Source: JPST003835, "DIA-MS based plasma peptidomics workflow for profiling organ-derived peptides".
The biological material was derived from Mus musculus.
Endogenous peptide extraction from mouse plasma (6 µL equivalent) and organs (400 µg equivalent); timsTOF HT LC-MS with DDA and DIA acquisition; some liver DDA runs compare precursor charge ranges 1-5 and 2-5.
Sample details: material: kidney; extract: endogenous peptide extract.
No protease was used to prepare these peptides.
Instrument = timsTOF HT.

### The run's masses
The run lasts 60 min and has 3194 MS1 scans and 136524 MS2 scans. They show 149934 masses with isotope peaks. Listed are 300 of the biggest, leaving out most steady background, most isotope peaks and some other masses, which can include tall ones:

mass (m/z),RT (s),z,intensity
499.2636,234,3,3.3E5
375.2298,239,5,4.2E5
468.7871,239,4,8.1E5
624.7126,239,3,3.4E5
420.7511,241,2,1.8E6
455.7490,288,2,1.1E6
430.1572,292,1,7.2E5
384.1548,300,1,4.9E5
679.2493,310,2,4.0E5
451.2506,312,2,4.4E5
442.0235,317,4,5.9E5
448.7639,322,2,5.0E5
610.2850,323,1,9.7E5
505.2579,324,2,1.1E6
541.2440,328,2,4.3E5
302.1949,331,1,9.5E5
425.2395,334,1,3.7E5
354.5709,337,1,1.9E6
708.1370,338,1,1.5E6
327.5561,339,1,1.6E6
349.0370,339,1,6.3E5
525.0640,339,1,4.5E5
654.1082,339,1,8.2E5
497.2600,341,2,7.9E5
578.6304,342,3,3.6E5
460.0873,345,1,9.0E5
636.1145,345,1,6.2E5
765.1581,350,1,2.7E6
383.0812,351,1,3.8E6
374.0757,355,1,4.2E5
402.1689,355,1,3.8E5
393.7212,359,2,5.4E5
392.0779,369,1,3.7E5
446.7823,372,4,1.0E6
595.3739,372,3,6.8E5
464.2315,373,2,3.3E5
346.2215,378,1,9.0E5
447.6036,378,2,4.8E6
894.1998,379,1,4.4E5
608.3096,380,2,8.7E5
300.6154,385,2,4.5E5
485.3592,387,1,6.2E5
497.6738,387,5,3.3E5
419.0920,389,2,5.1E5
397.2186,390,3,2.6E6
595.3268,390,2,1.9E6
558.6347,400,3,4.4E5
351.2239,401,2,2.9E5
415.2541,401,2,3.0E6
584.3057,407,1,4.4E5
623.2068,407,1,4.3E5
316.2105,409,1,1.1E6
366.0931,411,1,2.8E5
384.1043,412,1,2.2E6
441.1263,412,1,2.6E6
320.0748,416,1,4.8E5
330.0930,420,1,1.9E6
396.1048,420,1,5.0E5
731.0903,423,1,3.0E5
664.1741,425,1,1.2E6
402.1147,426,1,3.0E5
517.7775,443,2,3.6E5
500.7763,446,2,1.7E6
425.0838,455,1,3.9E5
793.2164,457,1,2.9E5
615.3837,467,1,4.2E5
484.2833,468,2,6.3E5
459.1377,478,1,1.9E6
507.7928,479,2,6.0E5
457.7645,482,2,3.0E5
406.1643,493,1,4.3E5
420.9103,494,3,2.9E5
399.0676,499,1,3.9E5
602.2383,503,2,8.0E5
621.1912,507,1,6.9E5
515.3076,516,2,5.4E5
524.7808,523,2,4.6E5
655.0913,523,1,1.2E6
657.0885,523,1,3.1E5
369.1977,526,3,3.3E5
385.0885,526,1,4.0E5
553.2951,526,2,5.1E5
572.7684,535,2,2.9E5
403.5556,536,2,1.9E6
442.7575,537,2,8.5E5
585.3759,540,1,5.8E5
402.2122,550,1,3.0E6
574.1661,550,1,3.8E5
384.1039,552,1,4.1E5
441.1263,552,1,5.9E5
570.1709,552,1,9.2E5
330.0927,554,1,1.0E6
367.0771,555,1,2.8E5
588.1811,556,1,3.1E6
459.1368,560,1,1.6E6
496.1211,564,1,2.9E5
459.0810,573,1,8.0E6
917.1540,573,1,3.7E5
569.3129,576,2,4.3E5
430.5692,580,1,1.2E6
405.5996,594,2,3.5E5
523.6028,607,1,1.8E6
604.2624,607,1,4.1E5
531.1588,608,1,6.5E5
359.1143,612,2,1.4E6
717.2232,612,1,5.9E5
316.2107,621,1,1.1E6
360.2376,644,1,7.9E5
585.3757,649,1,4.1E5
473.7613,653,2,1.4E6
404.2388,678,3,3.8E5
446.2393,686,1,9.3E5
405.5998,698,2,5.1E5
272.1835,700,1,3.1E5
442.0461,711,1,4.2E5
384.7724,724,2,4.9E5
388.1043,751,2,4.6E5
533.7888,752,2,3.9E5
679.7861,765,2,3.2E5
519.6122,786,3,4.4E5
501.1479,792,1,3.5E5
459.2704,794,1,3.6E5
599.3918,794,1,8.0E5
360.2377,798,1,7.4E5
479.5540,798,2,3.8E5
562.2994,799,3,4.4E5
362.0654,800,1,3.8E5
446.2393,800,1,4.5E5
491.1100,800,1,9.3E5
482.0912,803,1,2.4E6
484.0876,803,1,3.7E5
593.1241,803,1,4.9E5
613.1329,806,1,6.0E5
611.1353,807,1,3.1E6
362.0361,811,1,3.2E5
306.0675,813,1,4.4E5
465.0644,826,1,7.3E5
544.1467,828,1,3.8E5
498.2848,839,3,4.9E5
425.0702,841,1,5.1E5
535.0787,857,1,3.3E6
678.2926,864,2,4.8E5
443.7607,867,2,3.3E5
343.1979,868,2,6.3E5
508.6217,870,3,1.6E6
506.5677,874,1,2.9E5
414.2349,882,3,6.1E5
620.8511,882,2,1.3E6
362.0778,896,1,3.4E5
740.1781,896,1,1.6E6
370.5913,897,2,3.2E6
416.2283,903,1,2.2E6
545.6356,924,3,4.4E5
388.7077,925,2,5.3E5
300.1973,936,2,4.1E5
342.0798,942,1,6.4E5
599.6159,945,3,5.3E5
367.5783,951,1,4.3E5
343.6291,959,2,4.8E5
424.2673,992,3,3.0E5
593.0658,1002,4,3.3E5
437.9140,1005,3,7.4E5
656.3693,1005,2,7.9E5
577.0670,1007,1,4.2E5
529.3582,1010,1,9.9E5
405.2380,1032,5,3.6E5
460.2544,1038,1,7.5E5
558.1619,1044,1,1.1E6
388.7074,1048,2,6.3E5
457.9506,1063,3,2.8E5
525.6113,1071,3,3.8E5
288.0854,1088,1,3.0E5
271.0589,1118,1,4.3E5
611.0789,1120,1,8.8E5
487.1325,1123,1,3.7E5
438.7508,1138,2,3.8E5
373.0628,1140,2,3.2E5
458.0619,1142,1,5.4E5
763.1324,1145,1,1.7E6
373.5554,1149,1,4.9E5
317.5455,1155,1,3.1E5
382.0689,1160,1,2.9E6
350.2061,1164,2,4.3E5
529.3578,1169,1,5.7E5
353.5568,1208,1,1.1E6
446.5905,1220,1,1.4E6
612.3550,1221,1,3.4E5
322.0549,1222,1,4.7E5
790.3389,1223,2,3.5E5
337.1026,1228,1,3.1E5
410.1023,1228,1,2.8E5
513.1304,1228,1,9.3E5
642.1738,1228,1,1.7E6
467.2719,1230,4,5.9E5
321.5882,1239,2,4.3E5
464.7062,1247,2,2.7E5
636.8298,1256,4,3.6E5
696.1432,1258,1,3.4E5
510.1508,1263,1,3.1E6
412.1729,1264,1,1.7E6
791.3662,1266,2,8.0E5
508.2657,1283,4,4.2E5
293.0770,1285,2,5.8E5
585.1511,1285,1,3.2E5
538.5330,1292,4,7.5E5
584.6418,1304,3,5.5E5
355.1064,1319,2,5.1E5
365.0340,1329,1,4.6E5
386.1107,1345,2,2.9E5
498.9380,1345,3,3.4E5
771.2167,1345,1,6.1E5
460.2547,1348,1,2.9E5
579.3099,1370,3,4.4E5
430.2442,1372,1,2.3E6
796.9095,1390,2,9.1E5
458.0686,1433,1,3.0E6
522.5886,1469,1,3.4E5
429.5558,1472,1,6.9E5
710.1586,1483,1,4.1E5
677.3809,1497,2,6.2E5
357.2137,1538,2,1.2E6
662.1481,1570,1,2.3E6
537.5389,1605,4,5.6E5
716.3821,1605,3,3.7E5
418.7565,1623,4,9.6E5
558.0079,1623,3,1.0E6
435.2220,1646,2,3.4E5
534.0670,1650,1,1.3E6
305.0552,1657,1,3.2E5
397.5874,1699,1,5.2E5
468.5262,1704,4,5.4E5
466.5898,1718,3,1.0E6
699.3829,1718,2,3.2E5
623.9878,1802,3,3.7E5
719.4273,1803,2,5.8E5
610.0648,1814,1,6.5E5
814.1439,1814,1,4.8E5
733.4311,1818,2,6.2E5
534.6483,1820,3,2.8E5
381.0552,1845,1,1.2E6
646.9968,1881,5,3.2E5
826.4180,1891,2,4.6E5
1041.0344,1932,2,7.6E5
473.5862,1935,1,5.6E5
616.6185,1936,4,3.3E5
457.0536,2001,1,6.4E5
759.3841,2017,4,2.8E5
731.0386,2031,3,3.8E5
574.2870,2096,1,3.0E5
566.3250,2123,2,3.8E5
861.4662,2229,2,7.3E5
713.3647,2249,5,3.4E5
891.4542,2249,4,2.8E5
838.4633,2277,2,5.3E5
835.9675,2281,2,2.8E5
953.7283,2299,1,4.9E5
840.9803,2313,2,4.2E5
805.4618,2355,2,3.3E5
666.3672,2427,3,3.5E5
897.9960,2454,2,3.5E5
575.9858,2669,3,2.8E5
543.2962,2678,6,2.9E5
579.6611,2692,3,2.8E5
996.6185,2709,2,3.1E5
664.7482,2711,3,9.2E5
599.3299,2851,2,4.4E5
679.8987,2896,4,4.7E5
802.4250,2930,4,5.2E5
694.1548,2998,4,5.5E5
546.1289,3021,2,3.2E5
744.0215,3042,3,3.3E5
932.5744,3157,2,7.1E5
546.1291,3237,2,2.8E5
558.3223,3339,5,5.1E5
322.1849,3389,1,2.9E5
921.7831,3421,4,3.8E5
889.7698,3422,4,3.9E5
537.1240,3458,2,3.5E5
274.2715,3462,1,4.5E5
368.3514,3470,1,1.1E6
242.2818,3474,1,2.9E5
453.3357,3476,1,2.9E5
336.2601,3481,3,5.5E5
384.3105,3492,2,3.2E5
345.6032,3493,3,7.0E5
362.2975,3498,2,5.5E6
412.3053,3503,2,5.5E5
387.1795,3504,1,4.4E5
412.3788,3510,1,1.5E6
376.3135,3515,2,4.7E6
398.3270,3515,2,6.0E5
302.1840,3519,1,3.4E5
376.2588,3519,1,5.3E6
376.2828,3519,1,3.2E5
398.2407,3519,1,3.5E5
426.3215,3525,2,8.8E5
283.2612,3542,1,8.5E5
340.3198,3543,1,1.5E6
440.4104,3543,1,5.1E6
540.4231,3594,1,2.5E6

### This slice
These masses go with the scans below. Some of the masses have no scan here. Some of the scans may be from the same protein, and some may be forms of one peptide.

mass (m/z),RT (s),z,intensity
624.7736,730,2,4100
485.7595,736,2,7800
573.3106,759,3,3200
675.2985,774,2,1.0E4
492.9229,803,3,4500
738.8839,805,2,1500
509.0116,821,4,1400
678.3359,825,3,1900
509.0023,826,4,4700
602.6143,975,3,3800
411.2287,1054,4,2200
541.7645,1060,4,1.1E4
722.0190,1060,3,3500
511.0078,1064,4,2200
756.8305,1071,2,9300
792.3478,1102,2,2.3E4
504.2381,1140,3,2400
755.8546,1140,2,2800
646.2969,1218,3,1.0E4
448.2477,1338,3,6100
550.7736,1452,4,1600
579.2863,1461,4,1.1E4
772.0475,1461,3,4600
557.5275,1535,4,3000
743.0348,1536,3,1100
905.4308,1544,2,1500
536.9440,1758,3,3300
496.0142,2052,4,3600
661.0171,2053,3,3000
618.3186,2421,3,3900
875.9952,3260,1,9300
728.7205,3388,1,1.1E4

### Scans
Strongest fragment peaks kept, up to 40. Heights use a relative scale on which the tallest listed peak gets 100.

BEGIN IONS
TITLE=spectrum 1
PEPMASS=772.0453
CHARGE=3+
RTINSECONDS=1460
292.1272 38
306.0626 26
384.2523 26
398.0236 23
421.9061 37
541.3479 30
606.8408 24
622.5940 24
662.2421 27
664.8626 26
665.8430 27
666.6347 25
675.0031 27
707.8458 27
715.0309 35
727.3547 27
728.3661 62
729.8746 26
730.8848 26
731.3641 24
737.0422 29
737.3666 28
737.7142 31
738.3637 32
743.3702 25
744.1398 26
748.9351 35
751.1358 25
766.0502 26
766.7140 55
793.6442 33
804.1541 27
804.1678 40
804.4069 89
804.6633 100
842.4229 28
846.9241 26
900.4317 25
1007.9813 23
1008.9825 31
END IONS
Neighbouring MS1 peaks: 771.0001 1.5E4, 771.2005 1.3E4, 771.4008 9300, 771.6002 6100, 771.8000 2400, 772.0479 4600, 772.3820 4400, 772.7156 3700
Peak annotations: y2+ +WS (292.1272) | y17++ (1007.9813) | b5+ (541.3479) | b11++ (606.8408) | b13++ +DM (729.8746) | b15++ +SF (846.9241)
Candidate: NGKKIPKVEMSDMSFSKDWS
Match confidence: highly likely, 90%

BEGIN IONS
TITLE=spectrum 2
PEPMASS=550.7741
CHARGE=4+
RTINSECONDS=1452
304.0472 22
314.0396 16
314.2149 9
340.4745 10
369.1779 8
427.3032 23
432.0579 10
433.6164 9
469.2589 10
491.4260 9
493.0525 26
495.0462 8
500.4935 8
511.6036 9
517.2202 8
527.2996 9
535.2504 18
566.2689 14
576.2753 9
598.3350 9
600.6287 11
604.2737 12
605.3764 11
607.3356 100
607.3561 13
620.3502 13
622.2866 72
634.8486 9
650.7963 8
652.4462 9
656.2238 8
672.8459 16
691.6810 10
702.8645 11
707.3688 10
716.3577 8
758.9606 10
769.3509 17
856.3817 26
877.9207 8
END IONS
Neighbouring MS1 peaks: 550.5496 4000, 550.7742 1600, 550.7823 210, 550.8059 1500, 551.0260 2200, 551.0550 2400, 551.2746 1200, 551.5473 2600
Peak annotations: y4+ (535.2504) | y5+ +S (622.2866) | y6+ +F (769.3509) | y7+ +S (856.3817) | b3+ +GKK (314.2149) | b4+ +I (427.3032) | b6+ +PK (652.4462) | b11++ (607.3356) | b12++ +M (672.8459) | b13++ +S (716.3577) | y5-H2O+ (604.2737) | b11-H2O++ (598.3350) | b13-H2O++ (707.3688)
Candidate: GKKIPKVEMSDMSFSKDWS
Match confidence: highly likely, 90%

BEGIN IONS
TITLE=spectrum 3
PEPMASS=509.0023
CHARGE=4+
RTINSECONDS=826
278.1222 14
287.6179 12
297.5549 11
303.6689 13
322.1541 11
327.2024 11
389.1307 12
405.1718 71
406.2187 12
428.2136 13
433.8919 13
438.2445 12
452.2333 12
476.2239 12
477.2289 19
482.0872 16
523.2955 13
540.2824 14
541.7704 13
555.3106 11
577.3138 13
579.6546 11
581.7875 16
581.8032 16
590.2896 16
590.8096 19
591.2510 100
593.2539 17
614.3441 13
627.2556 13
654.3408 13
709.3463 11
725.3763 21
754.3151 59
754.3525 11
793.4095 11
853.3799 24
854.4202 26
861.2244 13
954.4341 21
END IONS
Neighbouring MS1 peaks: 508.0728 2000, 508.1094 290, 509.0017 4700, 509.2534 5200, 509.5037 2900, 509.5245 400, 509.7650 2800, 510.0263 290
Peak annotations: y3+ +DRD (405.1718) | y4+ +W (591.2510) | y5+ +Y (754.3151) | y6+ +V (853.3799) | y7+ +T (954.4341) | y8++ +K (541.7704) | y9++ +P (590.2896) | b5+ (523.2955) | b6+ +M (654.3408) | b7+ +A (725.3763) | b8+ +E (854.4202) | b10++ +PK (540.2824) | b11++ +T (590.8096) | y4-NH3++ (287.6179) | y9-NH3++ (581.7875) | b11-H2O++ (581.8032) | internal-PKT (327.2024)
Candidate: VKHASMAEPKTVYWDRD
Match confidence: almost certain, 99%

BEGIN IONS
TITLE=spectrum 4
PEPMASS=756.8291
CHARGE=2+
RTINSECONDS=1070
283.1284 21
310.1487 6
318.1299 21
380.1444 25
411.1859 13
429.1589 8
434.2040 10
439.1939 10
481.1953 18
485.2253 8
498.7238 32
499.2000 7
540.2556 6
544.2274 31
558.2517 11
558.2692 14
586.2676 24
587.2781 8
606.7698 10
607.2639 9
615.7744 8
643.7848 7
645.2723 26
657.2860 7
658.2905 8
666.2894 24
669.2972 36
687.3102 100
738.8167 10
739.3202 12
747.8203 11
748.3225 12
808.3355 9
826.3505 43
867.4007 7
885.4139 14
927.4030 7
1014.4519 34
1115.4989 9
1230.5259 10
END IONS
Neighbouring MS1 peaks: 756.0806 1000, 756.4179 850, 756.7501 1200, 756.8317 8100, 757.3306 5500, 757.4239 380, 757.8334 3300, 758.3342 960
Peak annotations: y2+ +TY (283.1284) | y4+ +TD (499.2000) | y7+ +PTE (826.3505) | y8+ +T (927.4030) | b3+ +AHT (310.1487) | b4+ +E (439.1939) | b5+ +F (586.2676) | b6+ +T (687.3102) | b8+ +PT (885.4139) | b9+ +E (1014.4519) | b10+ +T (1115.4989) | b10++ (558.2517) | b11+ +D (1230.5259) | b11++ (615.7744) | b12++ +T (666.2894) | y3-H2O+ (380.1444) | y4-H2O+ (481.1953) | y7-H2O+ (808.3355) | b6-H2O+ (669.2972) | b8-H2O+ (867.4007) | b8-H2O++ (434.2040) | b9-H2O++ (498.7238) | b11-H2O++ (606.7698) | b12-H2O++ (657.2860) | a5+ (558.2692) | precursor-H2O++ (747.8203) | precursor-NH3++ (748.3225) | internal-TDT (318.1299) | internal-PTETD (544.2274) | internal-PTETDT (645.2723)
Candidate: AHTEFTPTETDTY
Match confidence: almost certain, 99%

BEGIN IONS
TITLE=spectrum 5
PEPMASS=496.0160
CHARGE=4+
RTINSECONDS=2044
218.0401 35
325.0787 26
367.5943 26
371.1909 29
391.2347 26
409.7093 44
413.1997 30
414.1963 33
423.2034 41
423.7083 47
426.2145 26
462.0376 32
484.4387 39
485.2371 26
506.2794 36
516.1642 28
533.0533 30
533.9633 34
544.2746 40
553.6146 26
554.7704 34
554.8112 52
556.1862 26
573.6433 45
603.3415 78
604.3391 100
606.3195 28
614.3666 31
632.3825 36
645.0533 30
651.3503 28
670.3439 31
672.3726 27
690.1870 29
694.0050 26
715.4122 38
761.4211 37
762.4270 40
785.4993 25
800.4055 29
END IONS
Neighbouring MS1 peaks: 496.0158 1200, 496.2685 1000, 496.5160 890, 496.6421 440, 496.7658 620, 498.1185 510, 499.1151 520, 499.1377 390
Peak annotations: y3+ +MLK (391.2347) | y5+ +IQ (632.3825) | y6+ +E (761.4211) | y8++ +HI (506.2794) | y9++ +P (554.8112) | y10++ +P (603.3415) | y14+++ (573.6433) | internal-EIQ (371.1909)
Candidate: YVTQFHPPHIEIQMLK
Match confidence: highly likely, 90%

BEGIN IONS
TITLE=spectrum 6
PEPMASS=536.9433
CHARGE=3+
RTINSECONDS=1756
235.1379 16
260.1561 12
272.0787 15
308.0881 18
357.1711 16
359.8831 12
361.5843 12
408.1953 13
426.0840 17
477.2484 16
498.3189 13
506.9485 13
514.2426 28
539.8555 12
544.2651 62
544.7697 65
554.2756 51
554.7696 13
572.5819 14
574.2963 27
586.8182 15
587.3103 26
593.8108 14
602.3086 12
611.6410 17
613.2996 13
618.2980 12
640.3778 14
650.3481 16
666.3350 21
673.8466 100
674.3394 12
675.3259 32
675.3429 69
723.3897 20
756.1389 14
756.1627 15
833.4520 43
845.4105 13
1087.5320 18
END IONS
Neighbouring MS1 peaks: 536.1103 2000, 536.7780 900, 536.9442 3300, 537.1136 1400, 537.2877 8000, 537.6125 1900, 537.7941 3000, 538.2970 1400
Peak annotations: y2+ +IQ (260.1561) | y7+ (833.4520) | y11++ (673.8466) | y12++ +V (723.3897) | b9++ (554.2756) | b11++ +IE (675.3429) | y8-NH3++ (477.2484) | b10-NH3++ (602.3086) | b11-H2O++ (666.3350) | internal-TQFH (514.2426) | internal-PPHIE (574.2963)
Candidate: YVTQFHPPHIEIQ
Match confidence: highly likely, 90%

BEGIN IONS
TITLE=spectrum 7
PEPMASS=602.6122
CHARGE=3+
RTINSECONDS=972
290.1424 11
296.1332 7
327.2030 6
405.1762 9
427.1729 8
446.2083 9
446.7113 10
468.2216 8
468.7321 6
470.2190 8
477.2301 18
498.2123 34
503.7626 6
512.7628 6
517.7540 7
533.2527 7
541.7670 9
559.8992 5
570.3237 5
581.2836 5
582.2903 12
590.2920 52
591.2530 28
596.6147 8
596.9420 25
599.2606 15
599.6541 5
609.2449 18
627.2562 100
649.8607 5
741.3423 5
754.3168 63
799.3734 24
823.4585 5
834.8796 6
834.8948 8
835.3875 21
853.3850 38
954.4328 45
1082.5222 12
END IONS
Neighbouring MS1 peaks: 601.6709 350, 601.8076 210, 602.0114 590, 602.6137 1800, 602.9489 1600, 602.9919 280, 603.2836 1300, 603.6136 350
Compared with scan 3, the neutral mass is about 227.17 Da lighter. The peaks in common include that scan's y3+, y4+, y5+, y6+, y7+, y8++ and y9++. Moved by the same mass, divided by the ion's charge: that scan's b5+ to 296.1332 (b3+ here), b6+ to 427.1729 (b4+ here), b7+ to 498.2123 (b5+ here), b8+ to 627.2562 (b6+ here), b11++ to 477.2301 (b9++ here).
Peak annotations: y2+ +RD (290.1424) | y3+ +D (405.1762) | y4+ +W (591.2530) | y5+ +Y (754.3168) | y6+ +V (853.3850) | y7+ +T (954.4328) | y8+ +K (1082.5222) | y8++ (541.7670) | y9++ +P (590.2920) | y13++ (799.3734) | y14++ +A (834.8948) | b3+ +HAS (296.1332) | b4+ +M (427.1729) | b5+ +A (498.2123) | b6+ +E (627.2562) | b9++ +PKT (477.2301) | y8-NH3++ (533.2527) | y9-H2O++ (581.2836) | b6-H2O+ (609.2449) | b8-NH3+ (835.3875) | b9-H2O++ (468.2216) | b10-H2O++ (517.7540) | a5+ (470.2190) | a6+ (599.2606) | precursor-H2O+++ (596.6147) | precursor-NH3+++ (596.9420) | internal-PKT (327.2030)
Candidate: HASMAEPKTVYWDRD
Match confidence: almost certain, 99%

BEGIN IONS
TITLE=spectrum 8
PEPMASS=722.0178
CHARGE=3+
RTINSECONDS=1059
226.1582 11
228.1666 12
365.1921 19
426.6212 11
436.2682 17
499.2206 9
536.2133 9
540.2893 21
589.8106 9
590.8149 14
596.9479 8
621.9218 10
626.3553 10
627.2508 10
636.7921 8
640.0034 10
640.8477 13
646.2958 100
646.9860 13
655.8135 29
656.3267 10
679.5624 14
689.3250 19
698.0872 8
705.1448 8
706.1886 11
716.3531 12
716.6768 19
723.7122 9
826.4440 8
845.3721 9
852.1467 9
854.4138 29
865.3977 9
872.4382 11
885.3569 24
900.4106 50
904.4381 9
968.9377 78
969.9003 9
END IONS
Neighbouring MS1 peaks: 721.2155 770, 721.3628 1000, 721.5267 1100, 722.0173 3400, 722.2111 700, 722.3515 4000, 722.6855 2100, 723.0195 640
Against scan 3, the neutral mass is about 131.05 Da heavier. Recurring here: that scan's b8+, b10++ and b11++. Shifted by that mass, divided by the ion's charge: that scan's y3+ to 536.2133 (y4+ here), y5+ to 885.3569 (y6+ here), y9++ to 655.8135 (y10++ here).
Peak annotations: y4+ (536.2133) | y6+ +YW (885.3569) | y10++ (655.8135) | y15++ (900.4106) | y16++ +H (968.9377) | y16+++ (646.2958) | b2+ +VK (228.1666) | b4+ +HA (436.2682) | b8+ (854.4138) | b10++ +PK (540.2893) | b11++ +T (590.8149) | b15++ (872.4382)
Candidate: VKHASMAEPKTVYWDRDM
Match confidence: almost certain, 99%

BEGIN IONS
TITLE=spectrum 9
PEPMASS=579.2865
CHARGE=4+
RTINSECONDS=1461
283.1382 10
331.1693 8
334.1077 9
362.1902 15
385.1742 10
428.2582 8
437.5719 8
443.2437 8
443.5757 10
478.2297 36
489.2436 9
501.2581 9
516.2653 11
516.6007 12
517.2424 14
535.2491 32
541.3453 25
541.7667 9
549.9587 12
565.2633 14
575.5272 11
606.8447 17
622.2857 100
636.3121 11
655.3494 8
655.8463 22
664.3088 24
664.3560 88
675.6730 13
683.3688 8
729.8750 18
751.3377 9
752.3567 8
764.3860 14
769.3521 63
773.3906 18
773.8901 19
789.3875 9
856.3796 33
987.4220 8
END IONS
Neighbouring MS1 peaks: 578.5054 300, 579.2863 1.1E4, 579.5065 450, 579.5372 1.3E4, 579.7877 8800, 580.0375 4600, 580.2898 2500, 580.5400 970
The same neutral mass as scan 1, in a different charge state and at about the same time. Recurring here: that scan's b5+, b11++ and b13++.
Peak annotations: y4+ (535.2491) | y5+ +S (622.2857) | y6+ +F (769.3521) | y6++ (385.1742) | y7+ +S (856.3796) | y8+ +M (987.4220) | b4+ (428.2582) | b5+ +I (541.3453) | b11++ (606.8447) | b12++ +D (664.3560) | b12+++ (443.2437) | b13++ +M (729.8750) | b14++ +S (773.3906) | y4-H2O+ (517.2424) | y6-H2O+ (751.3377) | b3-NH3+ (283.1382) | b12-H2O++ (655.3494) | b12-NH3++ (655.8463) | b14-H2O++ (764.3860) | internal-MSD (334.1077) | internal-FSKD (478.2297) | b12+++ 13C (443.5757) | b14++ 13C (773.8901)
Candidate: NGKKIPKVEMSDMSFSKDWS
Match confidence: highly likely, 90%

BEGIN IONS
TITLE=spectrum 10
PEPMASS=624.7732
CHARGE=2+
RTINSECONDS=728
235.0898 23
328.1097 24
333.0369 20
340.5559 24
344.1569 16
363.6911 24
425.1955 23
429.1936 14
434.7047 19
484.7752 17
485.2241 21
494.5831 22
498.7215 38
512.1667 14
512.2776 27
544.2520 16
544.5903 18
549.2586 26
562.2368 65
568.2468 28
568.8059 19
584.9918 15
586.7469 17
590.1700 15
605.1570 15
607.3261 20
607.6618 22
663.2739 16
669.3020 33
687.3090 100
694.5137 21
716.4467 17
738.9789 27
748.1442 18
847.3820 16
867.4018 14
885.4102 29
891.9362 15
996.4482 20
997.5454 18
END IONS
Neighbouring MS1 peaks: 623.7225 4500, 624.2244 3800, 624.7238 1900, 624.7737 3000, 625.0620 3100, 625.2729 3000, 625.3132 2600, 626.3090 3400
Against scan 4, this peptide measures about 264.11 Da lighter. Recurring here: that scan's b6+ and b8+. Shifted by that mass: scan 4's y4+ to 235.0898 (y2+ here), y7+ to 562.2368 (y5+ here).
Peak annotations: y2+ +TD (235.0898) | y5+ +PTE (562.2368) | y6+ +T (663.2739) | b6+ (687.3090) | b6++ (344.1569) | b8+ +PT (885.4102) | b5-H2O+ (568.2468) | b6-H2O+ (669.3020) | b8-H2O+ (867.4018) | b9-H2O+ (996.4482) | b9-H2O++ (498.7215) | b10-H2O++ (549.2586) | internal-TPTE (429.1936)
Candidate: AHTEFTPTETD
Match confidence: highly likely, 90%

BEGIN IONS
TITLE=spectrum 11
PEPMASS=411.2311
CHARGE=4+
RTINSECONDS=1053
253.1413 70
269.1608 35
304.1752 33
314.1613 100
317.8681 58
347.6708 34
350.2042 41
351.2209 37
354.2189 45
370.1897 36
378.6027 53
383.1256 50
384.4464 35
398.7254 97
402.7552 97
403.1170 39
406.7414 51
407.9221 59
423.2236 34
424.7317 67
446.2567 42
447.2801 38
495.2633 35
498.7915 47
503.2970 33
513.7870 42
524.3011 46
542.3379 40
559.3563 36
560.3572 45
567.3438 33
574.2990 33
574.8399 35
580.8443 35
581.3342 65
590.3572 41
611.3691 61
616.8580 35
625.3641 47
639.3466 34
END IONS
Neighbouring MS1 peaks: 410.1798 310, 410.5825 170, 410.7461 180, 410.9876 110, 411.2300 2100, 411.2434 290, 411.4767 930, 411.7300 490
Peak annotations: y5+ (559.3563) | y5-NH3+ (542.3379) | b3-H2O+ (314.1613) | a3+ (304.1752)
Candidate: HPPHIEIQMLKNGK
Match confidence: about even, 60%

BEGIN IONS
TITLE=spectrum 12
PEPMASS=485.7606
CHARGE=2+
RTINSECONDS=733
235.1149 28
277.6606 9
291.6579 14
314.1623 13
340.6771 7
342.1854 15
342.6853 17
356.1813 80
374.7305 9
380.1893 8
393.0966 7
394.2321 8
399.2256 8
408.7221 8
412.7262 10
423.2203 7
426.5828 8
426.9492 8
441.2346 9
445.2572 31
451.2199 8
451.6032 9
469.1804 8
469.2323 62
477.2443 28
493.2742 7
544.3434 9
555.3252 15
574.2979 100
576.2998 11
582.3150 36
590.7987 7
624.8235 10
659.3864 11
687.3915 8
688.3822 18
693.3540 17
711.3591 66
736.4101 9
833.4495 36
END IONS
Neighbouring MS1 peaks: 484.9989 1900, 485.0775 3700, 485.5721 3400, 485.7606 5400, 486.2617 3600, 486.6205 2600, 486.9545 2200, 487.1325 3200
Peak annotations: y6+ (736.4101) | y7+ +P (833.4495) | b2+ +HP (235.1149) | b4+ +PH (469.2323) | b5+ +I (582.3150) | b5++ (291.6579) | b6+ +E (711.3591) | b6++ (356.1813) | b7++ +I (412.7262) | y7-NH3++ (408.7221) | b3-H2O+ (314.1623) | b4-H2O+ (451.2199) | b6-H2O+ (693.3540) | a4+ (441.2346) | precursor-NH3++ (477.2443) | internal-PPHI (445.2572) | internal-HIEI (493.2742) | internal-PPHIE (574.2979)
Candidate: HPPHIEIQ
Match confidence: almost certain, 99%

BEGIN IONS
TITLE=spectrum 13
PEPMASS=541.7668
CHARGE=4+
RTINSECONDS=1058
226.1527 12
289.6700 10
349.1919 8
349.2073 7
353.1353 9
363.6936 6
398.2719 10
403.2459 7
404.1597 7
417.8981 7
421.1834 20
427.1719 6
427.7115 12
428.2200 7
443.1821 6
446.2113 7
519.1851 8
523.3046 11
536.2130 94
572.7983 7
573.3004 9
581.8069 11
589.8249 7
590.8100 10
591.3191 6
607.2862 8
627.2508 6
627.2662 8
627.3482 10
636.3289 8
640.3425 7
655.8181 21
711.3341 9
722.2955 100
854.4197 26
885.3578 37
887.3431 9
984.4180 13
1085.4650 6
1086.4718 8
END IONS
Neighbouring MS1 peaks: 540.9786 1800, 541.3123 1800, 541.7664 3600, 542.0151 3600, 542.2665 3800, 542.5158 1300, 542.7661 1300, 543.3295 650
Same neutral mass as scan 8, in a different charge state and at about the same time. Shared peaks include scan 8's b8+, b11++, y4+, y6+ and y10++.
Peak annotations: y3+ +RDM (421.1834) | y4+ +D (536.2130) | y5+ +W (722.2955) | y6+ +Y (885.3578) | y6++ (443.1821) | y7+ +V (984.4180) | y8+ +T (1085.4650) | y9++ +K (607.2862) | y10++ +P (655.8181) | b5+ (523.3046) | b8+ +MAE (854.4197) | b8++ (427.7115) | b11++ +PKT (590.8100) | b12++ +V (640.3425) | y3-NH3+ (404.1597) | y4-NH3+ (519.1851) | y5-NH3++ (353.1353) | y11-H2O++ (711.3341) | b6-H2O+ (636.3289) | b11-H2O++ (581.8069) | internal-PK (226.1527) | internal-HASM (427.1719) | y8+ 13C (1086.4718)
Candidate: VKHASMAEPKTVYWDRDM
Match confidence: almost certain, 99%

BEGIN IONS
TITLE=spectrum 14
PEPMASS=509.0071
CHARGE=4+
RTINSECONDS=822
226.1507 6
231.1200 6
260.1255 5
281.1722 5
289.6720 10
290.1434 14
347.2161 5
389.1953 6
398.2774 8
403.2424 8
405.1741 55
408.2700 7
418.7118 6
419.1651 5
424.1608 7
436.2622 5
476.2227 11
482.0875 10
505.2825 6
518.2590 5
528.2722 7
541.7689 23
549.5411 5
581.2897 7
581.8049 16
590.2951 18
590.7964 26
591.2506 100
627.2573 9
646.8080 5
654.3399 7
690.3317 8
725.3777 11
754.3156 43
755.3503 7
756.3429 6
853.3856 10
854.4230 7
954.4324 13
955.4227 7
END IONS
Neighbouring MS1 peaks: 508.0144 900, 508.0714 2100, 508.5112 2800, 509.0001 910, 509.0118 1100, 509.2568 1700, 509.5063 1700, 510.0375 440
The same precursor as scan 3 and at about the same time. Recurring here: that scan's b8+, y3+, y4+, y5+, y6+, y7+, y8++ and y9++.
Peak annotations: y2+ +RD (290.1434) | y3+ +D (405.1741) | y4+ +W (591.2506) | y5+ +Y (754.3156) | y6+ +V (853.3856) | y7+ +T (954.4324) | y8++ +K (541.7689) | y9++ +P (590.2951) | y11++ +AE (690.3317) | b4+ (436.2622) | b6+ +SM (654.3399) | b7+ +A (725.3777) | b8+ +E (854.4230) | y9-H2O++ (581.2897) | b3-H2O+ (347.2161) | b5-H2O+ (505.2825) | b8-H2O++ (418.7118) | b11-H2O++ (581.8049) | a4+ (408.2700)
Candidate: VKHASMAEPKTVYWDRD
Match confidence: almost certain, 99%

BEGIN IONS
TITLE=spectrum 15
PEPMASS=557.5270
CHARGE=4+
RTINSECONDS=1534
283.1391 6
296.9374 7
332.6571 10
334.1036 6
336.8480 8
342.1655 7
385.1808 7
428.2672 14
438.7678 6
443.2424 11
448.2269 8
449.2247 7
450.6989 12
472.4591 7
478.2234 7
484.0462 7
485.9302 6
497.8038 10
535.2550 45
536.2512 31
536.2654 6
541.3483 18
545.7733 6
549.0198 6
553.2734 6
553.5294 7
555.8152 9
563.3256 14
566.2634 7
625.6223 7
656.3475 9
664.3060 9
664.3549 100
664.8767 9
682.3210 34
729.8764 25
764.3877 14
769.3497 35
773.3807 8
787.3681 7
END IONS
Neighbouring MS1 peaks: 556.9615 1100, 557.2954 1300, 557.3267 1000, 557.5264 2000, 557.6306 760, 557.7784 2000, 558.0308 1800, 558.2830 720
Relative to scan 1, the neutral mass is about 87.04 Da lighter. The peaks in common include scan 1's b5+ and b13++. Moved by the same mass, divided by the ion's charge: scan 1's b11++ to 563.3256 (b10++ here).
Peak annotations: y3+ +KDW (448.2269) | y4+ +S (535.2550) | y5+ +F (682.3210) | y6+ +S (769.3497) | y6++ (385.1808) | y7++ +M (450.6989) | b4+ (428.2672) | b5+ +I (541.3483) | b9++ (497.8038) | b10++ +M (563.3256) | b12++ +SD (664.3549) | b12+++ (443.2424) | b13++ +M (729.8764) | b14++ +S (773.3807) | y5-H2O+ (664.3060) | y5-H2O++ (332.6571) | b3-NH3+ (283.1391) | b14-H2O++ (764.3877) | precursor-NH3++++ (553.2734) | precursor-NH3++++ 13C (553.5294)
Candidate: NGKKIPKVEMSDMSFSKDW
Match confidence: almost certain, 99%

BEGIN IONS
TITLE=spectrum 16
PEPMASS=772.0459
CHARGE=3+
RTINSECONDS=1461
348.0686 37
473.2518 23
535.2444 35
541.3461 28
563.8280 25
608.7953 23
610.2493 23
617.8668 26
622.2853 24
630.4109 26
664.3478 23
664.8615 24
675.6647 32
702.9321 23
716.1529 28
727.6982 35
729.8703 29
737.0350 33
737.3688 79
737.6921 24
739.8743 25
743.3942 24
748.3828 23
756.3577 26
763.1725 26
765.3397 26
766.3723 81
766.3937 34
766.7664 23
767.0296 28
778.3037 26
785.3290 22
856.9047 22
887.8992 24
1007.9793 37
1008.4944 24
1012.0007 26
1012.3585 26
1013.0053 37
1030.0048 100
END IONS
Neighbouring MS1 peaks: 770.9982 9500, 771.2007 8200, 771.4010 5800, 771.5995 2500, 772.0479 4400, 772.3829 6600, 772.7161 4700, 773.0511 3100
The same neutral mass as scan 9, at another charge and at about the same time. The peaks in common include that scan's b5+, b12++, b13++, y4+ and y5+.
Peak annotations: y4+ (535.2444) | y5+ +S (622.2853) | y17++ (1007.9793) | b5+ (541.3461) | b12++ (664.3478) | b13++ +M (729.8703) | b18++ (1012.0007) | precursor-NH3+++ (766.3723)
Candidate: NGKKIPKVEMSDMSFSKDWS
Match confidence: highly likely, 90%

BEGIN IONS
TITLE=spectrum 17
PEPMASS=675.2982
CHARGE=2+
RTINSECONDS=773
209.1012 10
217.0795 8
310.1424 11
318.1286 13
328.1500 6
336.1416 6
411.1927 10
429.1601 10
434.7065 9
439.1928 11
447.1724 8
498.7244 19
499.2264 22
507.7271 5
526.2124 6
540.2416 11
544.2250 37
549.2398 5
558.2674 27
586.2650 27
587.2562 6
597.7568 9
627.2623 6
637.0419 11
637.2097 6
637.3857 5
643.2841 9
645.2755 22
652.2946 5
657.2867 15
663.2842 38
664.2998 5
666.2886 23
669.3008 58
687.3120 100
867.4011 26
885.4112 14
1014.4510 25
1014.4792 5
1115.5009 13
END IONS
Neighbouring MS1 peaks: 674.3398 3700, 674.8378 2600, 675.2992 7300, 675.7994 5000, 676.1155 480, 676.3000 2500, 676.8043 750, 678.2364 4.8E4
Against scan 10, this peptide measures about 101.05 Da heavier. Recurring here: scan 10's b6+ and b8+. Shifted by that mass: scan 10's y2+ to 336.1416 (y3+ here), y5+ to 663.2842 (y6+ here).
Peak annotations: y3+ +TDT (336.1416) | y6+ +PTE (663.2842) | b2+ +AH (209.1012) | b4+ +TE (439.1928) | b5+ +F (586.2650) | b6+ +T (687.3120) | b8+ +PT (885.4112) | b9+ +E (1014.4510) | b9++ (507.7271) | b10+ +T (1115.5009) | y2-H2O+ (217.0795) | y3-H2O+ (318.1286) | y4-H2O+ (447.1724) | y6-H2O+ (645.2755) | b6-H2O+ (669.3008) | b8-H2O+ (867.4011) | b9-H2O++ (498.7244) | b10-H2O++ (549.2398) | a5+ (558.2674) | precursor-H2O++ (666.2886) | internal-PTE-H2O (310.1424) | internal-PTE (328.1500) | internal-PTETD (544.2250) | b9-H2O++ 13C (499.2264)
Candidate: AHTEFTPTETDT
Match confidence: almost certain, 99%

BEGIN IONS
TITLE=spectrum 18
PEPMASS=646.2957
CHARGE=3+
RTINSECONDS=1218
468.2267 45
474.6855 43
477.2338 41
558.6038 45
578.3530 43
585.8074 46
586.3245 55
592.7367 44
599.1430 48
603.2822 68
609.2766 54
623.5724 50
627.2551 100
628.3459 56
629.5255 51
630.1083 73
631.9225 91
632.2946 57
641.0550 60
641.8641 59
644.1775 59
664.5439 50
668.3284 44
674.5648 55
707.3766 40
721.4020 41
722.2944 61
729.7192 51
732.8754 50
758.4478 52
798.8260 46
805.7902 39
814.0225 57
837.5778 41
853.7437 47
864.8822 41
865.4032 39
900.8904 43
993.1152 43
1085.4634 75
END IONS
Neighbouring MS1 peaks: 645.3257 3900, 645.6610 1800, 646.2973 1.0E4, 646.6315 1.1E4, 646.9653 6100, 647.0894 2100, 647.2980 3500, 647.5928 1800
Relative to scan 7, this peptide measures about 131.05 Da heavier. Shared peaks include scan 7's b6+ and b9++. Moved by the same mass, divided by the ion's charge: scan 7's y4+ to 722.2944 (y5+ here), y7+ to 1085.4634 (y8+ here), y13++ to 864.8822 (y14++ here).
Peak annotations: y5+ (722.2944) | y8+ +TVY (1085.4634) | y14++ (864.8822) | b6+ (627.2551) | b9++ +PKT (477.2338) | b9-H2O++ (468.2267)
Candidate: HASMAEPKTVYWDRDM
Match confidence: highly likely, 90%

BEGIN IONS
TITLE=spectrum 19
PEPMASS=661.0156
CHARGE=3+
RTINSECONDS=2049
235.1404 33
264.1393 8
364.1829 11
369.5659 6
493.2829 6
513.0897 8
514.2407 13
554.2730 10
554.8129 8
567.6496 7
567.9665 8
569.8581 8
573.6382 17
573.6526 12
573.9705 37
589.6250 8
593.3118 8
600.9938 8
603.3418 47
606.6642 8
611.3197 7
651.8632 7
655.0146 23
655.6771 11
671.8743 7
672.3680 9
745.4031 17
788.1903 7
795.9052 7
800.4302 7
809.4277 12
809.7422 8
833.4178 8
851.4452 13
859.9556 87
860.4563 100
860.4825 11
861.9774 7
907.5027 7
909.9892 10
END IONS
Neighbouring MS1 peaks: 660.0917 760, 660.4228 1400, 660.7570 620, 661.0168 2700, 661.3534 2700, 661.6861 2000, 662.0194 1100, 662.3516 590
Same neutral mass as scan 5, at another charge and at about the same time. The peaks in common include that scan's y9++, y10++ and y14+++.
Peak annotations: y9++ (554.8129) | y10++ +P (603.3418) | y11++ +H (671.8743) | y12++ +F (745.4031) | y13++ +Q (809.4277) | y14++ +T (859.9556) | y14+++ (573.6382) | y15+++ +V (606.6642) | b3+ +YVT (364.1829) | b9++ (554.2730) | b13++ (795.9052) | y13-H2O++ (800.4302) | y14-NH3++ (851.4452) | a2+ (235.1404) | precursor-H2O+++ (655.0146) | internal-TQFH (514.2407) | y14++ 13C (860.4563)
Candidate: YVTQFHPPHIEIQMLK
Match confidence: almost certain, 99%

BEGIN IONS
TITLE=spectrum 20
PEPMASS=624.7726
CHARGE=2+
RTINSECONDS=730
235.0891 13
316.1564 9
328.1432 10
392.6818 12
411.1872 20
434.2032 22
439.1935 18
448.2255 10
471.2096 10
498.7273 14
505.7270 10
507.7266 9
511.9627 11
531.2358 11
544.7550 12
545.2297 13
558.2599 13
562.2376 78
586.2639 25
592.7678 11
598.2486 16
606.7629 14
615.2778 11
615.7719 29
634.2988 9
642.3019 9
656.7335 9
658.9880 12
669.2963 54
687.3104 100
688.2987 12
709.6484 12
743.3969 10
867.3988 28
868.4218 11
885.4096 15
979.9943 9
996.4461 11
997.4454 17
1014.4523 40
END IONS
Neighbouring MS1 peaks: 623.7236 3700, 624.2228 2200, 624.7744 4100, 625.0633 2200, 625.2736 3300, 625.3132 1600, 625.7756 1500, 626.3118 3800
The same precursor as scan 10 and at about the same time. The peaks in common include that scan's b6+, b8+, y2+ and y5+.
Peak annotations: y2+ +TD (235.0891) | y5+ +PTE (562.2376) | b4+ (439.1935) | b5+ +F (586.2639) | b6+ +T (687.3104) | b7++ +P (392.6818) | b8+ +T (885.4096) | b9+ +E (1014.4523) | b9++ (507.7266) | b10++ +T (558.2599) | b6-H2O+ (669.2963) | b8-H2O+ (867.3988) | b8-H2O++ (434.2032) | b9-H2O+ (996.4461) | b9-H2O++ (498.7273) | precursor-H2O++ (615.7719)
Candidate: AHTEFTPTETD
Match confidence: almost certain, 99%

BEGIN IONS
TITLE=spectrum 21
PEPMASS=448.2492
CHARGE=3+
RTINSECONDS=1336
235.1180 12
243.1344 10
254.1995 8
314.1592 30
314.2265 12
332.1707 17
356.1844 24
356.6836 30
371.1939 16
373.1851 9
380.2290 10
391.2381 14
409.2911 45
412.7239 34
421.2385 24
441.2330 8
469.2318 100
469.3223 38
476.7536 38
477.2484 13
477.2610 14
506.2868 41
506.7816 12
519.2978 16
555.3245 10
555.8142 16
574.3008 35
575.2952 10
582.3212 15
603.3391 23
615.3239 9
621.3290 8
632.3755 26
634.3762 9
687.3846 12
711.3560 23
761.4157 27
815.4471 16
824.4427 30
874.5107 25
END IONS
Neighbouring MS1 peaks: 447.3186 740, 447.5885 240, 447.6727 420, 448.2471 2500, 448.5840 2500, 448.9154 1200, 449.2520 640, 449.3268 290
Against scan 12, the neutral mass is about 372.22 Da heavier. The peaks in common include that scan's b2+, b4+, b5+, b6+, b6++ and b7++.
Peak annotations: y3+ +MLK (391.2381) | y4+ +Q (519.2978) | y5+ +I (632.3755) | y6+ +E (761.4157) | y7+ +I (874.5107) | y8++ +H (506.2868) | y10++ +PP (603.3391) | b2+ +HP (235.1180) | b3+ +P (332.1707) | b4+ +H (469.2318) | b5+ +I (582.3212) | b6+ +E (711.3560) | b6++ (356.1844) | b7+ +I (824.4427) | b7++ (412.7239) | b8++ +Q (476.7536) | b3-H2O+ (314.1592) | a4+ (441.2330) | internal-IE (243.1344) | internal-EIQ (371.1939) | internal-PHIE (477.2484) | internal-PPHIE (574.3008) | internal-PPHIEI (687.3846)
Candidate: HPPHIEIQMLK
Match confidence: almost certain, 99%

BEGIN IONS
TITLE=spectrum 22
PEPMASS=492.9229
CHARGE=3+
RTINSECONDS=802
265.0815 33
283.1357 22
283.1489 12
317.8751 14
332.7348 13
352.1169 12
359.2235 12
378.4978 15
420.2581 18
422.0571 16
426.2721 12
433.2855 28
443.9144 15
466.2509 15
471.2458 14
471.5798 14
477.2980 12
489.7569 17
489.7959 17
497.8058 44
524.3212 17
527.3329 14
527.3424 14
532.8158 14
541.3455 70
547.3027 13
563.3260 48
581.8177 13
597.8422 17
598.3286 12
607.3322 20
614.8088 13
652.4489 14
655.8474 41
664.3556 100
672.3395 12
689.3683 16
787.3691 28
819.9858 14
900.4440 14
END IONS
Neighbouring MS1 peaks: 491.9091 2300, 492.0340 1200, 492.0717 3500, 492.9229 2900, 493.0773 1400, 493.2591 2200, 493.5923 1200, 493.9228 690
Against scan 15, the neutral mass is about 750.33 Da lighter. Recurring here: that scan's b5+, b9++, b10++ and b12++.
Peak annotations: y3+ +SDM (352.1169) | b5+ (541.3455) | b8++ +PKV (433.2855) | b9++ +E (497.8058) | b10++ +M (563.3260) | b12++ +SD (664.3556) | b5-NH3+ (524.3212) | b11-H2O++ (597.8422) | b11-NH3++ (598.3286) | b12-NH3++ (655.8474) | internal-PKVEMS (672.3395)
Candidate: NGKKIPKVEMSDM
Match confidence: almost certain, 99%

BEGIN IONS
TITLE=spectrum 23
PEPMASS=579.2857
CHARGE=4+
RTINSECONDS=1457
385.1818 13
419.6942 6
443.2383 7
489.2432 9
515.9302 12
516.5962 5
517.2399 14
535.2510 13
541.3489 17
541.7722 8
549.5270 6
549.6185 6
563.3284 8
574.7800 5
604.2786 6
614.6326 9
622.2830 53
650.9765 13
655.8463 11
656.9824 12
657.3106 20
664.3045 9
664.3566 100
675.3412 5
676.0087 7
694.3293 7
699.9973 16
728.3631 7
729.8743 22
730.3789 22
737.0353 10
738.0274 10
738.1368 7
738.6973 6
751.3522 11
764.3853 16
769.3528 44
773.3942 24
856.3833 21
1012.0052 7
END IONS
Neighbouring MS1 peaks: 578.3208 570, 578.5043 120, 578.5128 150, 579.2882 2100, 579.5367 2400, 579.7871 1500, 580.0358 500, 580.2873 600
The same neutral mass as scan 16, at another charge and at about the same time. Recurring here: scan 16's b5+, b12++, b13++, b18++, y4+ and y5+.
Peak annotations: y4+ (535.2510) | y5+ +S (622.2830) | y6+ +F (769.3528) | y6++ (385.1818) | y7+ +S (856.3833) | b5+ (541.3489) | b10++ (563.3284) | b12++ +SD (664.3566) | b12+++ (443.2383) | b13++ +M (729.8743) | b14++ +S (773.3942) | b14+++ (515.9302) | b18++ (1012.0052) | b19+++ +W (737.0353) | y4-H2O+ (517.2399) | y5-H2O+ (604.2786) | y7-H2O++ (419.6942) | b12-NH3++ (655.8463) | b14-H2O++ (764.3853) | precursor-H2O++++ (574.7800) | b13++ 13C (730.3789)
Candidate: NGKKIPKVEMSDMSFSKDWS
Match confidence: highly likely, 90%

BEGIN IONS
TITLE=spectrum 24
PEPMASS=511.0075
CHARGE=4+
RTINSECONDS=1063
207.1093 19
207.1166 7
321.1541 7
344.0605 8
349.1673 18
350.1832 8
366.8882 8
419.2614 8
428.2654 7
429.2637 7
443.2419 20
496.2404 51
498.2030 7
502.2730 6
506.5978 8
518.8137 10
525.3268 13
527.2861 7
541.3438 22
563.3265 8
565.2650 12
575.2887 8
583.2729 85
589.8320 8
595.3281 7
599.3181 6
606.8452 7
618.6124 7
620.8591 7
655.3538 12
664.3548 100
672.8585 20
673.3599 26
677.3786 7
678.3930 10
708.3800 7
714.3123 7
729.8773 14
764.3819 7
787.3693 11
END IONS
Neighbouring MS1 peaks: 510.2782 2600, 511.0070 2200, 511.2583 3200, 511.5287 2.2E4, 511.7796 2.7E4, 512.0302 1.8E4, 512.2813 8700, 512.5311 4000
Compared with scan 15, the neutral mass is about 186.08 Da lighter. Shared peaks include scan 15's b4+, b5+, b10++, b12++, b12+++ and b13++. Shifted by that mass: scan 15's y4+ to 349.1673 (y3+ here), y5+ to 496.2404 (y4+ here), y6+ to 583.2729 (y5+ here).
Peak annotations: y3+ +SKD (349.1673) | y4+ +F (496.2404) | y5+ +S (583.2729) | y6+ +M (714.3123) | b4+ (428.2654) | b5+ +I (541.3438) | b10++ (563.3265) | b11++ +S (606.8452) | b12++ +D (664.3548) | b12+++ (443.2419) | b13++ +M (729.8773) | y5-H2O+ (565.2650) | b12-H2O++ (655.3538) | b14-H2O++ (764.3819)
Candidate: NGKKIPKVEMSDMSFSKD
Match confidence: highly likely, 90%

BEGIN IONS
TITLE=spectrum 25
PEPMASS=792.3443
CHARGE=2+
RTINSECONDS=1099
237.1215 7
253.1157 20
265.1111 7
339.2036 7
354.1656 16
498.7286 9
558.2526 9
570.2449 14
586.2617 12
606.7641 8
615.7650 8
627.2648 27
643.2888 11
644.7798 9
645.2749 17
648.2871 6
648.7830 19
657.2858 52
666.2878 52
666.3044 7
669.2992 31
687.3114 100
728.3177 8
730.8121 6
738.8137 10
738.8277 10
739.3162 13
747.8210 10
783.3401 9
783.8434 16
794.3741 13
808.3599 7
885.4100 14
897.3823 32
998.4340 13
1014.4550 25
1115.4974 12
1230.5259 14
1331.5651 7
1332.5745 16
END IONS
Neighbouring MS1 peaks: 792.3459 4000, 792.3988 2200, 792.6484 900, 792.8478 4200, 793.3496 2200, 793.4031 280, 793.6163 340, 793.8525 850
Relative to scan 4, the neutral mass is about 71.03 Da heavier. Recurring here: scan 4's b6+, b8+, b9+, b10+, b10++, b11+, b11++ and b12++. Shifted by that mass: that scan's y2+ to 354.1656 (y3+ here), y7+ to 897.3823 (y8+ here), y8+ to 998.4340 (y9+ here).
Peak annotations: y2+ +YA (253.1157) | y3+ +T (354.1656) | y5+ +TD (570.2449) | y8+ +PTE (897.3823) | y9+ +T (998.4340) | b5+ (586.2617) | b6+ +T (687.3114) | b8+ +PT (885.4100) | b9+ +E (1014.4550) | b10+ +T (1115.4974) | b10++ (558.2526) | b11+ +D (1230.5259) | b11++ (615.7650) | b12+ +T (1331.5651) | b12++ (666.2878) | b13++ +Y (747.8210) | b6-H2O+ (669.2992) | b9-H2O++ (498.7286) | b11-H2O++ (606.7641) | b12-H2O++ (657.2858) | b13-H2O++ (738.8137) | precursor-H2O++ (783.3401) | internal-PTETDT (645.2749) | b13-H2O++ 13C (739.3162) | precursor-H2O++ 13C (783.8434)
Candidate: AHTEFTPTETDTYA
Match confidence: almost certain, 99%

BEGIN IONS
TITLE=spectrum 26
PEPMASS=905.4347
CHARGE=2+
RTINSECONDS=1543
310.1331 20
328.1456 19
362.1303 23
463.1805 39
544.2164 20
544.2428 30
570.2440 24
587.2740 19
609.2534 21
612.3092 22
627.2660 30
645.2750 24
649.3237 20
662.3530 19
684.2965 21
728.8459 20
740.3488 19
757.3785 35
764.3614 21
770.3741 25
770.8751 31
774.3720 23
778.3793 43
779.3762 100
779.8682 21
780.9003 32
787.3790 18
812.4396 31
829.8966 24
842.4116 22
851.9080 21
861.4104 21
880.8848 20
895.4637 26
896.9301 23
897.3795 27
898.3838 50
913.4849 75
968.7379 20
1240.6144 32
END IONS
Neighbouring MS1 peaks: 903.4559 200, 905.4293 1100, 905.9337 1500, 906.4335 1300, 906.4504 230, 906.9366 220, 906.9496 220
Compared with scan 25, this peptide measures about 226.18 Da heavier. Shared peaks include that scan's y5+ and y8+. Shifted by that mass, divided by the ion's charge: scan 25's b5+ to 812.4396 (b7+ here), b6+ to 913.4849 (b8+ here), b9+ to 1240.6144 (b11+ here), b11++ to 728.8459 (b13++ here), b12++ to 779.3762 (b14++ here).
Peak annotations: y5+ (570.2440) | y8+ +PTE (897.3795) | b7+ (812.4396) | b8+ +T (913.4849) | b11+ +PTE (1240.6144) | b13++ +TD (728.8459) | b14++ +T (779.3762) | b8-H2O+ (895.4637) | b14-H2O++ (770.3741) | b15-H2O++ (851.9080) | precursor-NH3++ (896.9301) | internal-PTETDT (645.2750) | b14-H2O++ 13C (770.8751)
Candidate: ILAHTEFTPTETDTYA
Match confidence: highly likely, 90%

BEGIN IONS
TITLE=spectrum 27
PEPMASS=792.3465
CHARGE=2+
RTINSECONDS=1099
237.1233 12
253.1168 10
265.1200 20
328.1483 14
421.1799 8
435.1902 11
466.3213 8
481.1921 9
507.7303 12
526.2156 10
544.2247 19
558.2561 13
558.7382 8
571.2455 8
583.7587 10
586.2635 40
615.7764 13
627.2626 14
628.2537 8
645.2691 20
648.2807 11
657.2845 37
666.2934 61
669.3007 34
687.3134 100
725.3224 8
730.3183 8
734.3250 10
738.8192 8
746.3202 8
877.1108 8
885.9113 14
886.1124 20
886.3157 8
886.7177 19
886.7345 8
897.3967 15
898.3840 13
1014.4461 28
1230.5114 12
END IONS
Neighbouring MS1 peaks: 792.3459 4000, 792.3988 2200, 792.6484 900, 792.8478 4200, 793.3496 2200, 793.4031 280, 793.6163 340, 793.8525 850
Same precursor as scan 25 and at about the same time. Recurring here: scan 25's b6+, b9+, b10++, b11+, b11++, b12++, y2+ and y8+.
Peak annotations: y2+ +YA (253.1168) | y8+ (897.3967) | b5+ (586.2635) | b6+ +T (687.3134) | b9+ +PTE (1014.4461) | b9++ (507.7303) | b10++ +T (558.2561) | b11+ +D (1230.5114) | b11++ (615.7764) | b12++ +T (666.2934) | b4-H2O+ (421.1799) | b6-H2O+ (669.3007) | b12-H2O++ (657.2845) | b13-H2O++ (738.8192) | internal-TY-CO (237.1233) | internal-TY (265.1200) | internal-PTE (328.1483) | internal-TDTY (481.1921) | internal-PTETD (544.2247)
Candidate: AHTEFTPTETDTYA
Match confidence: highly likely, 90%

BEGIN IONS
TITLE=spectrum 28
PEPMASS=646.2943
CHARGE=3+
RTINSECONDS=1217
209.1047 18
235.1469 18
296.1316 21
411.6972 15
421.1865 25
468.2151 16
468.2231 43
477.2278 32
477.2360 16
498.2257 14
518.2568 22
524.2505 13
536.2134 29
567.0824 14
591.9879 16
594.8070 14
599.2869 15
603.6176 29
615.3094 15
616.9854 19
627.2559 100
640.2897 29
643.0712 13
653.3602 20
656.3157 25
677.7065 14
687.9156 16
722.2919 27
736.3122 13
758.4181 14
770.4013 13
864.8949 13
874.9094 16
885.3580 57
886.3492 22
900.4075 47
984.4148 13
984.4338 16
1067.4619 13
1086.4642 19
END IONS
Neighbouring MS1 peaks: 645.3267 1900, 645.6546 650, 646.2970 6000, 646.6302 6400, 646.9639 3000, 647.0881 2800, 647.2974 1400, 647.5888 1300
Same precursor as scan 18 and at about the same time. Shared peaks include scan 18's b6+, b9++, y5+ and y14++.
Peak annotations: y3+ +RDM (421.1865) | y4+ +D (536.2134) | y5+ +W (722.2919) | y6+ +Y (885.3580) | y7+ +V (984.4338) | y14++ (864.8949) | y15++ +A (900.4075) | b2+ +HA (209.1047) | b3+ +S (296.1316) | b6+ +MAE (627.2559) | b9++ +PKT (477.2278) | y8-H2O+ (1067.4619) | b9-H2O++ (468.2231) | b10-NH3++ (518.2568) | b11-H2O++ (599.2869) | precursor-H2O+++ (640.2897)
Candidate: HASMAEPKTVYWDRDM
Match confidence: almost certain, 99%

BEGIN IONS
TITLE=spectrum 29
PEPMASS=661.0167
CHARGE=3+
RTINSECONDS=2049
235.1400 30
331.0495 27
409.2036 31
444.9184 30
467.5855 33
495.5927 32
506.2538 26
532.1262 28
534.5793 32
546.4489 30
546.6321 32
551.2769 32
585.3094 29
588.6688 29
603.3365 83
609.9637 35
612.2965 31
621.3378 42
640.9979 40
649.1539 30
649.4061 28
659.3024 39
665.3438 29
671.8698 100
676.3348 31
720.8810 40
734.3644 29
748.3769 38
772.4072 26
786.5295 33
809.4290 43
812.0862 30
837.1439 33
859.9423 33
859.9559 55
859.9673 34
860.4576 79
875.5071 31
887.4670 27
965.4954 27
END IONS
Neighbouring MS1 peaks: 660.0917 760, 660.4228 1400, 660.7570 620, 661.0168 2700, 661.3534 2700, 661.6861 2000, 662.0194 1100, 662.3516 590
The same precursor as scan 19 and at about the same time. The peaks in common include that scan's y10++, y11++, y13++ and y14++.
Peak annotations: y10++ (603.3365) | y11++ +H (671.8698) | y13++ +QF (809.4290) | y14++ +T (859.9559) | a2+ (235.1400) | y14++ 13C (860.4576)
Candidate: YVTQFHPPHIEIQMLK
Match confidence: highly likely, 90%

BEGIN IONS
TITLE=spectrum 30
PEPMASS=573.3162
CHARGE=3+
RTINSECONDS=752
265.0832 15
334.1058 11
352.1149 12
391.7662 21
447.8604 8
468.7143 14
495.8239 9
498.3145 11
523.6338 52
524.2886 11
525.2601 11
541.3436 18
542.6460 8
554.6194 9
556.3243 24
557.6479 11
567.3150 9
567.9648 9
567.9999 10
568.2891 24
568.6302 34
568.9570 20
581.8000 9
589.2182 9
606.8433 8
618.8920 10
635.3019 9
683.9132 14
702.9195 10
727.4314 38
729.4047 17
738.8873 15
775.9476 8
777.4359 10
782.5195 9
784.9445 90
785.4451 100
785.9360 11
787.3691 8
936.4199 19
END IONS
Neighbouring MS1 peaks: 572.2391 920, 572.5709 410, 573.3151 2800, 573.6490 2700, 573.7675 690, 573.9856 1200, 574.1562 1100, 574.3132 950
Against scan 22, this peptide measures about 241.18 Da heavier. Shared peaks include scan 22's y3+. Shifted by that mass, divided by the ion's charge: scan 22's b5+ to 782.5195 (b7+ here), b10++ to 683.9132 (b12++ here), b12++ to 784.9445 (b14++ here).
Peak annotations: y2+ +DM (265.0832) | y3+ +S (352.1149) | y8+ (936.4199) | y8++ (468.7143) | y9++ +I (525.2601) | y13++ (738.8873) | b5+ (541.3436) | b7+ +KI (782.5195) | b7++ (391.7662) | b12++ (683.9132) | b13++ +S (727.4314) | b14++ +D (784.9445) | y3-H2O+ (334.1058) | b9-NH3++ (495.8239) | b14-H2O++ (775.9476) | precursor-H2O+++ (567.3150) | b14++ 13C (785.4451)
Candidate: LKNGKKIPKVEMSDM
Match confidence: almost certain, 99%

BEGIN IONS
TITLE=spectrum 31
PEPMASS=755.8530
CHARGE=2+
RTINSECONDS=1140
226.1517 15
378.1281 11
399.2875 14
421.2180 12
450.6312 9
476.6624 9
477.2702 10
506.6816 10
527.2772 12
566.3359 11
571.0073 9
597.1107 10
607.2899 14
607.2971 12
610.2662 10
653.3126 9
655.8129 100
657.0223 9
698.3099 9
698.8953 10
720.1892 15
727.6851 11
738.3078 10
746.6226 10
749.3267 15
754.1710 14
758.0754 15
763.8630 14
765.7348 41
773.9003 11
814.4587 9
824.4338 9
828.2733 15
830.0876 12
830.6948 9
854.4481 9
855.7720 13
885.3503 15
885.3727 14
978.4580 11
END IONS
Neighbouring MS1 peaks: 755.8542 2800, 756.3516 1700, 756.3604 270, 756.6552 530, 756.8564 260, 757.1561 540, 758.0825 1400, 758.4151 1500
Against scan 13, the neutral mass is about 653.35 Da lighter. The peaks in common include that scan's y6+, y9++ and y10++.
Peak annotations: y6+ (885.3503) | y9++ +KTV (607.2899) | y10++ +P (655.8129) | b5+ (527.2772)
Candidate: AEPKTVYWDRDM
Match confidence: highly likely, 90%

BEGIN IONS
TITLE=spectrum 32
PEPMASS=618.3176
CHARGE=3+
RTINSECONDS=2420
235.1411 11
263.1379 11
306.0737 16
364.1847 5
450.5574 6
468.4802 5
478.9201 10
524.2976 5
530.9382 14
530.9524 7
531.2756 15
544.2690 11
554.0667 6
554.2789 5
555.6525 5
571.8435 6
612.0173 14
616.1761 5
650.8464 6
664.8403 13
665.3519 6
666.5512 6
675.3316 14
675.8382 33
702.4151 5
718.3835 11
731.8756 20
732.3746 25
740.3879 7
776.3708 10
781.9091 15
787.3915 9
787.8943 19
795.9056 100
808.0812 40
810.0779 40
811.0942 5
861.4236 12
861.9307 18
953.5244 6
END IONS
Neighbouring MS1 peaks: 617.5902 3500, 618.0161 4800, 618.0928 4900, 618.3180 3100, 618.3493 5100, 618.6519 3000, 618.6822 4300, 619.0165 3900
Against scan 19, the neutral mass is about 128.09 Da lighter. Shared peaks include that scan's b3+ and b13++. Shifted by that mass, divided by the ion's charge: scan 19's y14+++ to 530.9382 (y13+++ here).
Peak annotations: y13+++ (530.9382) | b2+ +YV (263.1379) | b3+ +T (364.1847) | b6+ +QFH (776.3708) | b11++ (675.3316) | b12++ +I (731.8756) | b13++ +Q (795.9056) | b14++ +M (861.4236) | b13-NH3++ (787.3915) | a2+ (235.1411) | internal-PHIEIQ (718.3835) | y13+++ 13C (531.2756) | b12++ 13C (732.3746) | b14++ 13C (861.9307)
Candidate: YVTQFHPPHIEIQML
Match confidence: almost certain, 99%

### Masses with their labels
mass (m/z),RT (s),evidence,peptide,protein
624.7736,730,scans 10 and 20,AHTEFTPTETD,B2m
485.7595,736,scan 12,HPPHIEIQ,B2m
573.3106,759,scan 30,LKNGKKIPKVEMSDM,B2m
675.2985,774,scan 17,AHTEFTPTETDT,B2m
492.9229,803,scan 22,NGKKIPKVEMSDM,B2m
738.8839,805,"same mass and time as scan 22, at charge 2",NGKKIPKVEMSDM,B2m
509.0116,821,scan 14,VKHASMAEPKTVYWDRD,B2m
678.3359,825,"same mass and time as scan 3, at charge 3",VKHASMAEPKTVYWDRD,B2m
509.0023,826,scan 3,VKHASMAEPKTVYWDRD,B2m
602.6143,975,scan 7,HASMAEPKTVYWDRD,B2m
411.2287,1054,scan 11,HPPHIEIQMLKNGK (uncertain),"B2m, if the peptide is right"
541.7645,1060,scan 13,VKHASMAEPKTVYWDRDM,B2m
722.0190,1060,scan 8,VKHASMAEPKTVYWDRDM,B2m
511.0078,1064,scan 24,NGKKIPKVEMSDMSFSKD,B2m
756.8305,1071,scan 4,AHTEFTPTETDTY,B2m
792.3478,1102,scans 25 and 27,AHTEFTPTETDTYA,B2m
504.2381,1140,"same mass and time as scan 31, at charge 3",AEPKTVYWDRDM,B2m
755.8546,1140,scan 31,AEPKTVYWDRDM,B2m
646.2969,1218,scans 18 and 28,HASMAEPKTVYWDRDM,B2m
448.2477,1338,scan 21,HPPHIEIQMLK,B2m
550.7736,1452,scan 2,GKKIPKVEMSDMSFSKDWS,B2m
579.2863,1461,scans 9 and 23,NGKKIPKVEMSDMSFSKDWS,B2m
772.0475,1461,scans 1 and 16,NGKKIPKVEMSDMSFSKDWS,B2m
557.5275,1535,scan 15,NGKKIPKVEMSDMSFSKDW,B2m
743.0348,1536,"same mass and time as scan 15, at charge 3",NGKKIPKVEMSDMSFSKDW,B2m
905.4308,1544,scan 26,ILAHTEFTPTETDTYA,B2m
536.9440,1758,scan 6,YVTQFHPPHIEIQ,B2m
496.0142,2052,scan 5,YVTQFHPPHIEIQMLK,B2m
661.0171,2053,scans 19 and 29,YVTQFHPPHIEIQMLK,B2m
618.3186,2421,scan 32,YVTQFHPPHIEIQML,B2m
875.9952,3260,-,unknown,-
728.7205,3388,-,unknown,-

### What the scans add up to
- Scans 1, 2, 3, 4, 5, 6, 7, 8, 9, 10, 12, 13, 14, 15, 16, 17, 18, 19, 20, 21, 22, 23, 24, 25, 26, 27, 28, 29, 30, 31 and 32: 21 peptides of Beta-2-microglobulin (B2m, P01887). These scans cover residues 46-81, 84-99 and 102-119 of its 119 residues. Scan 11 may belong here too.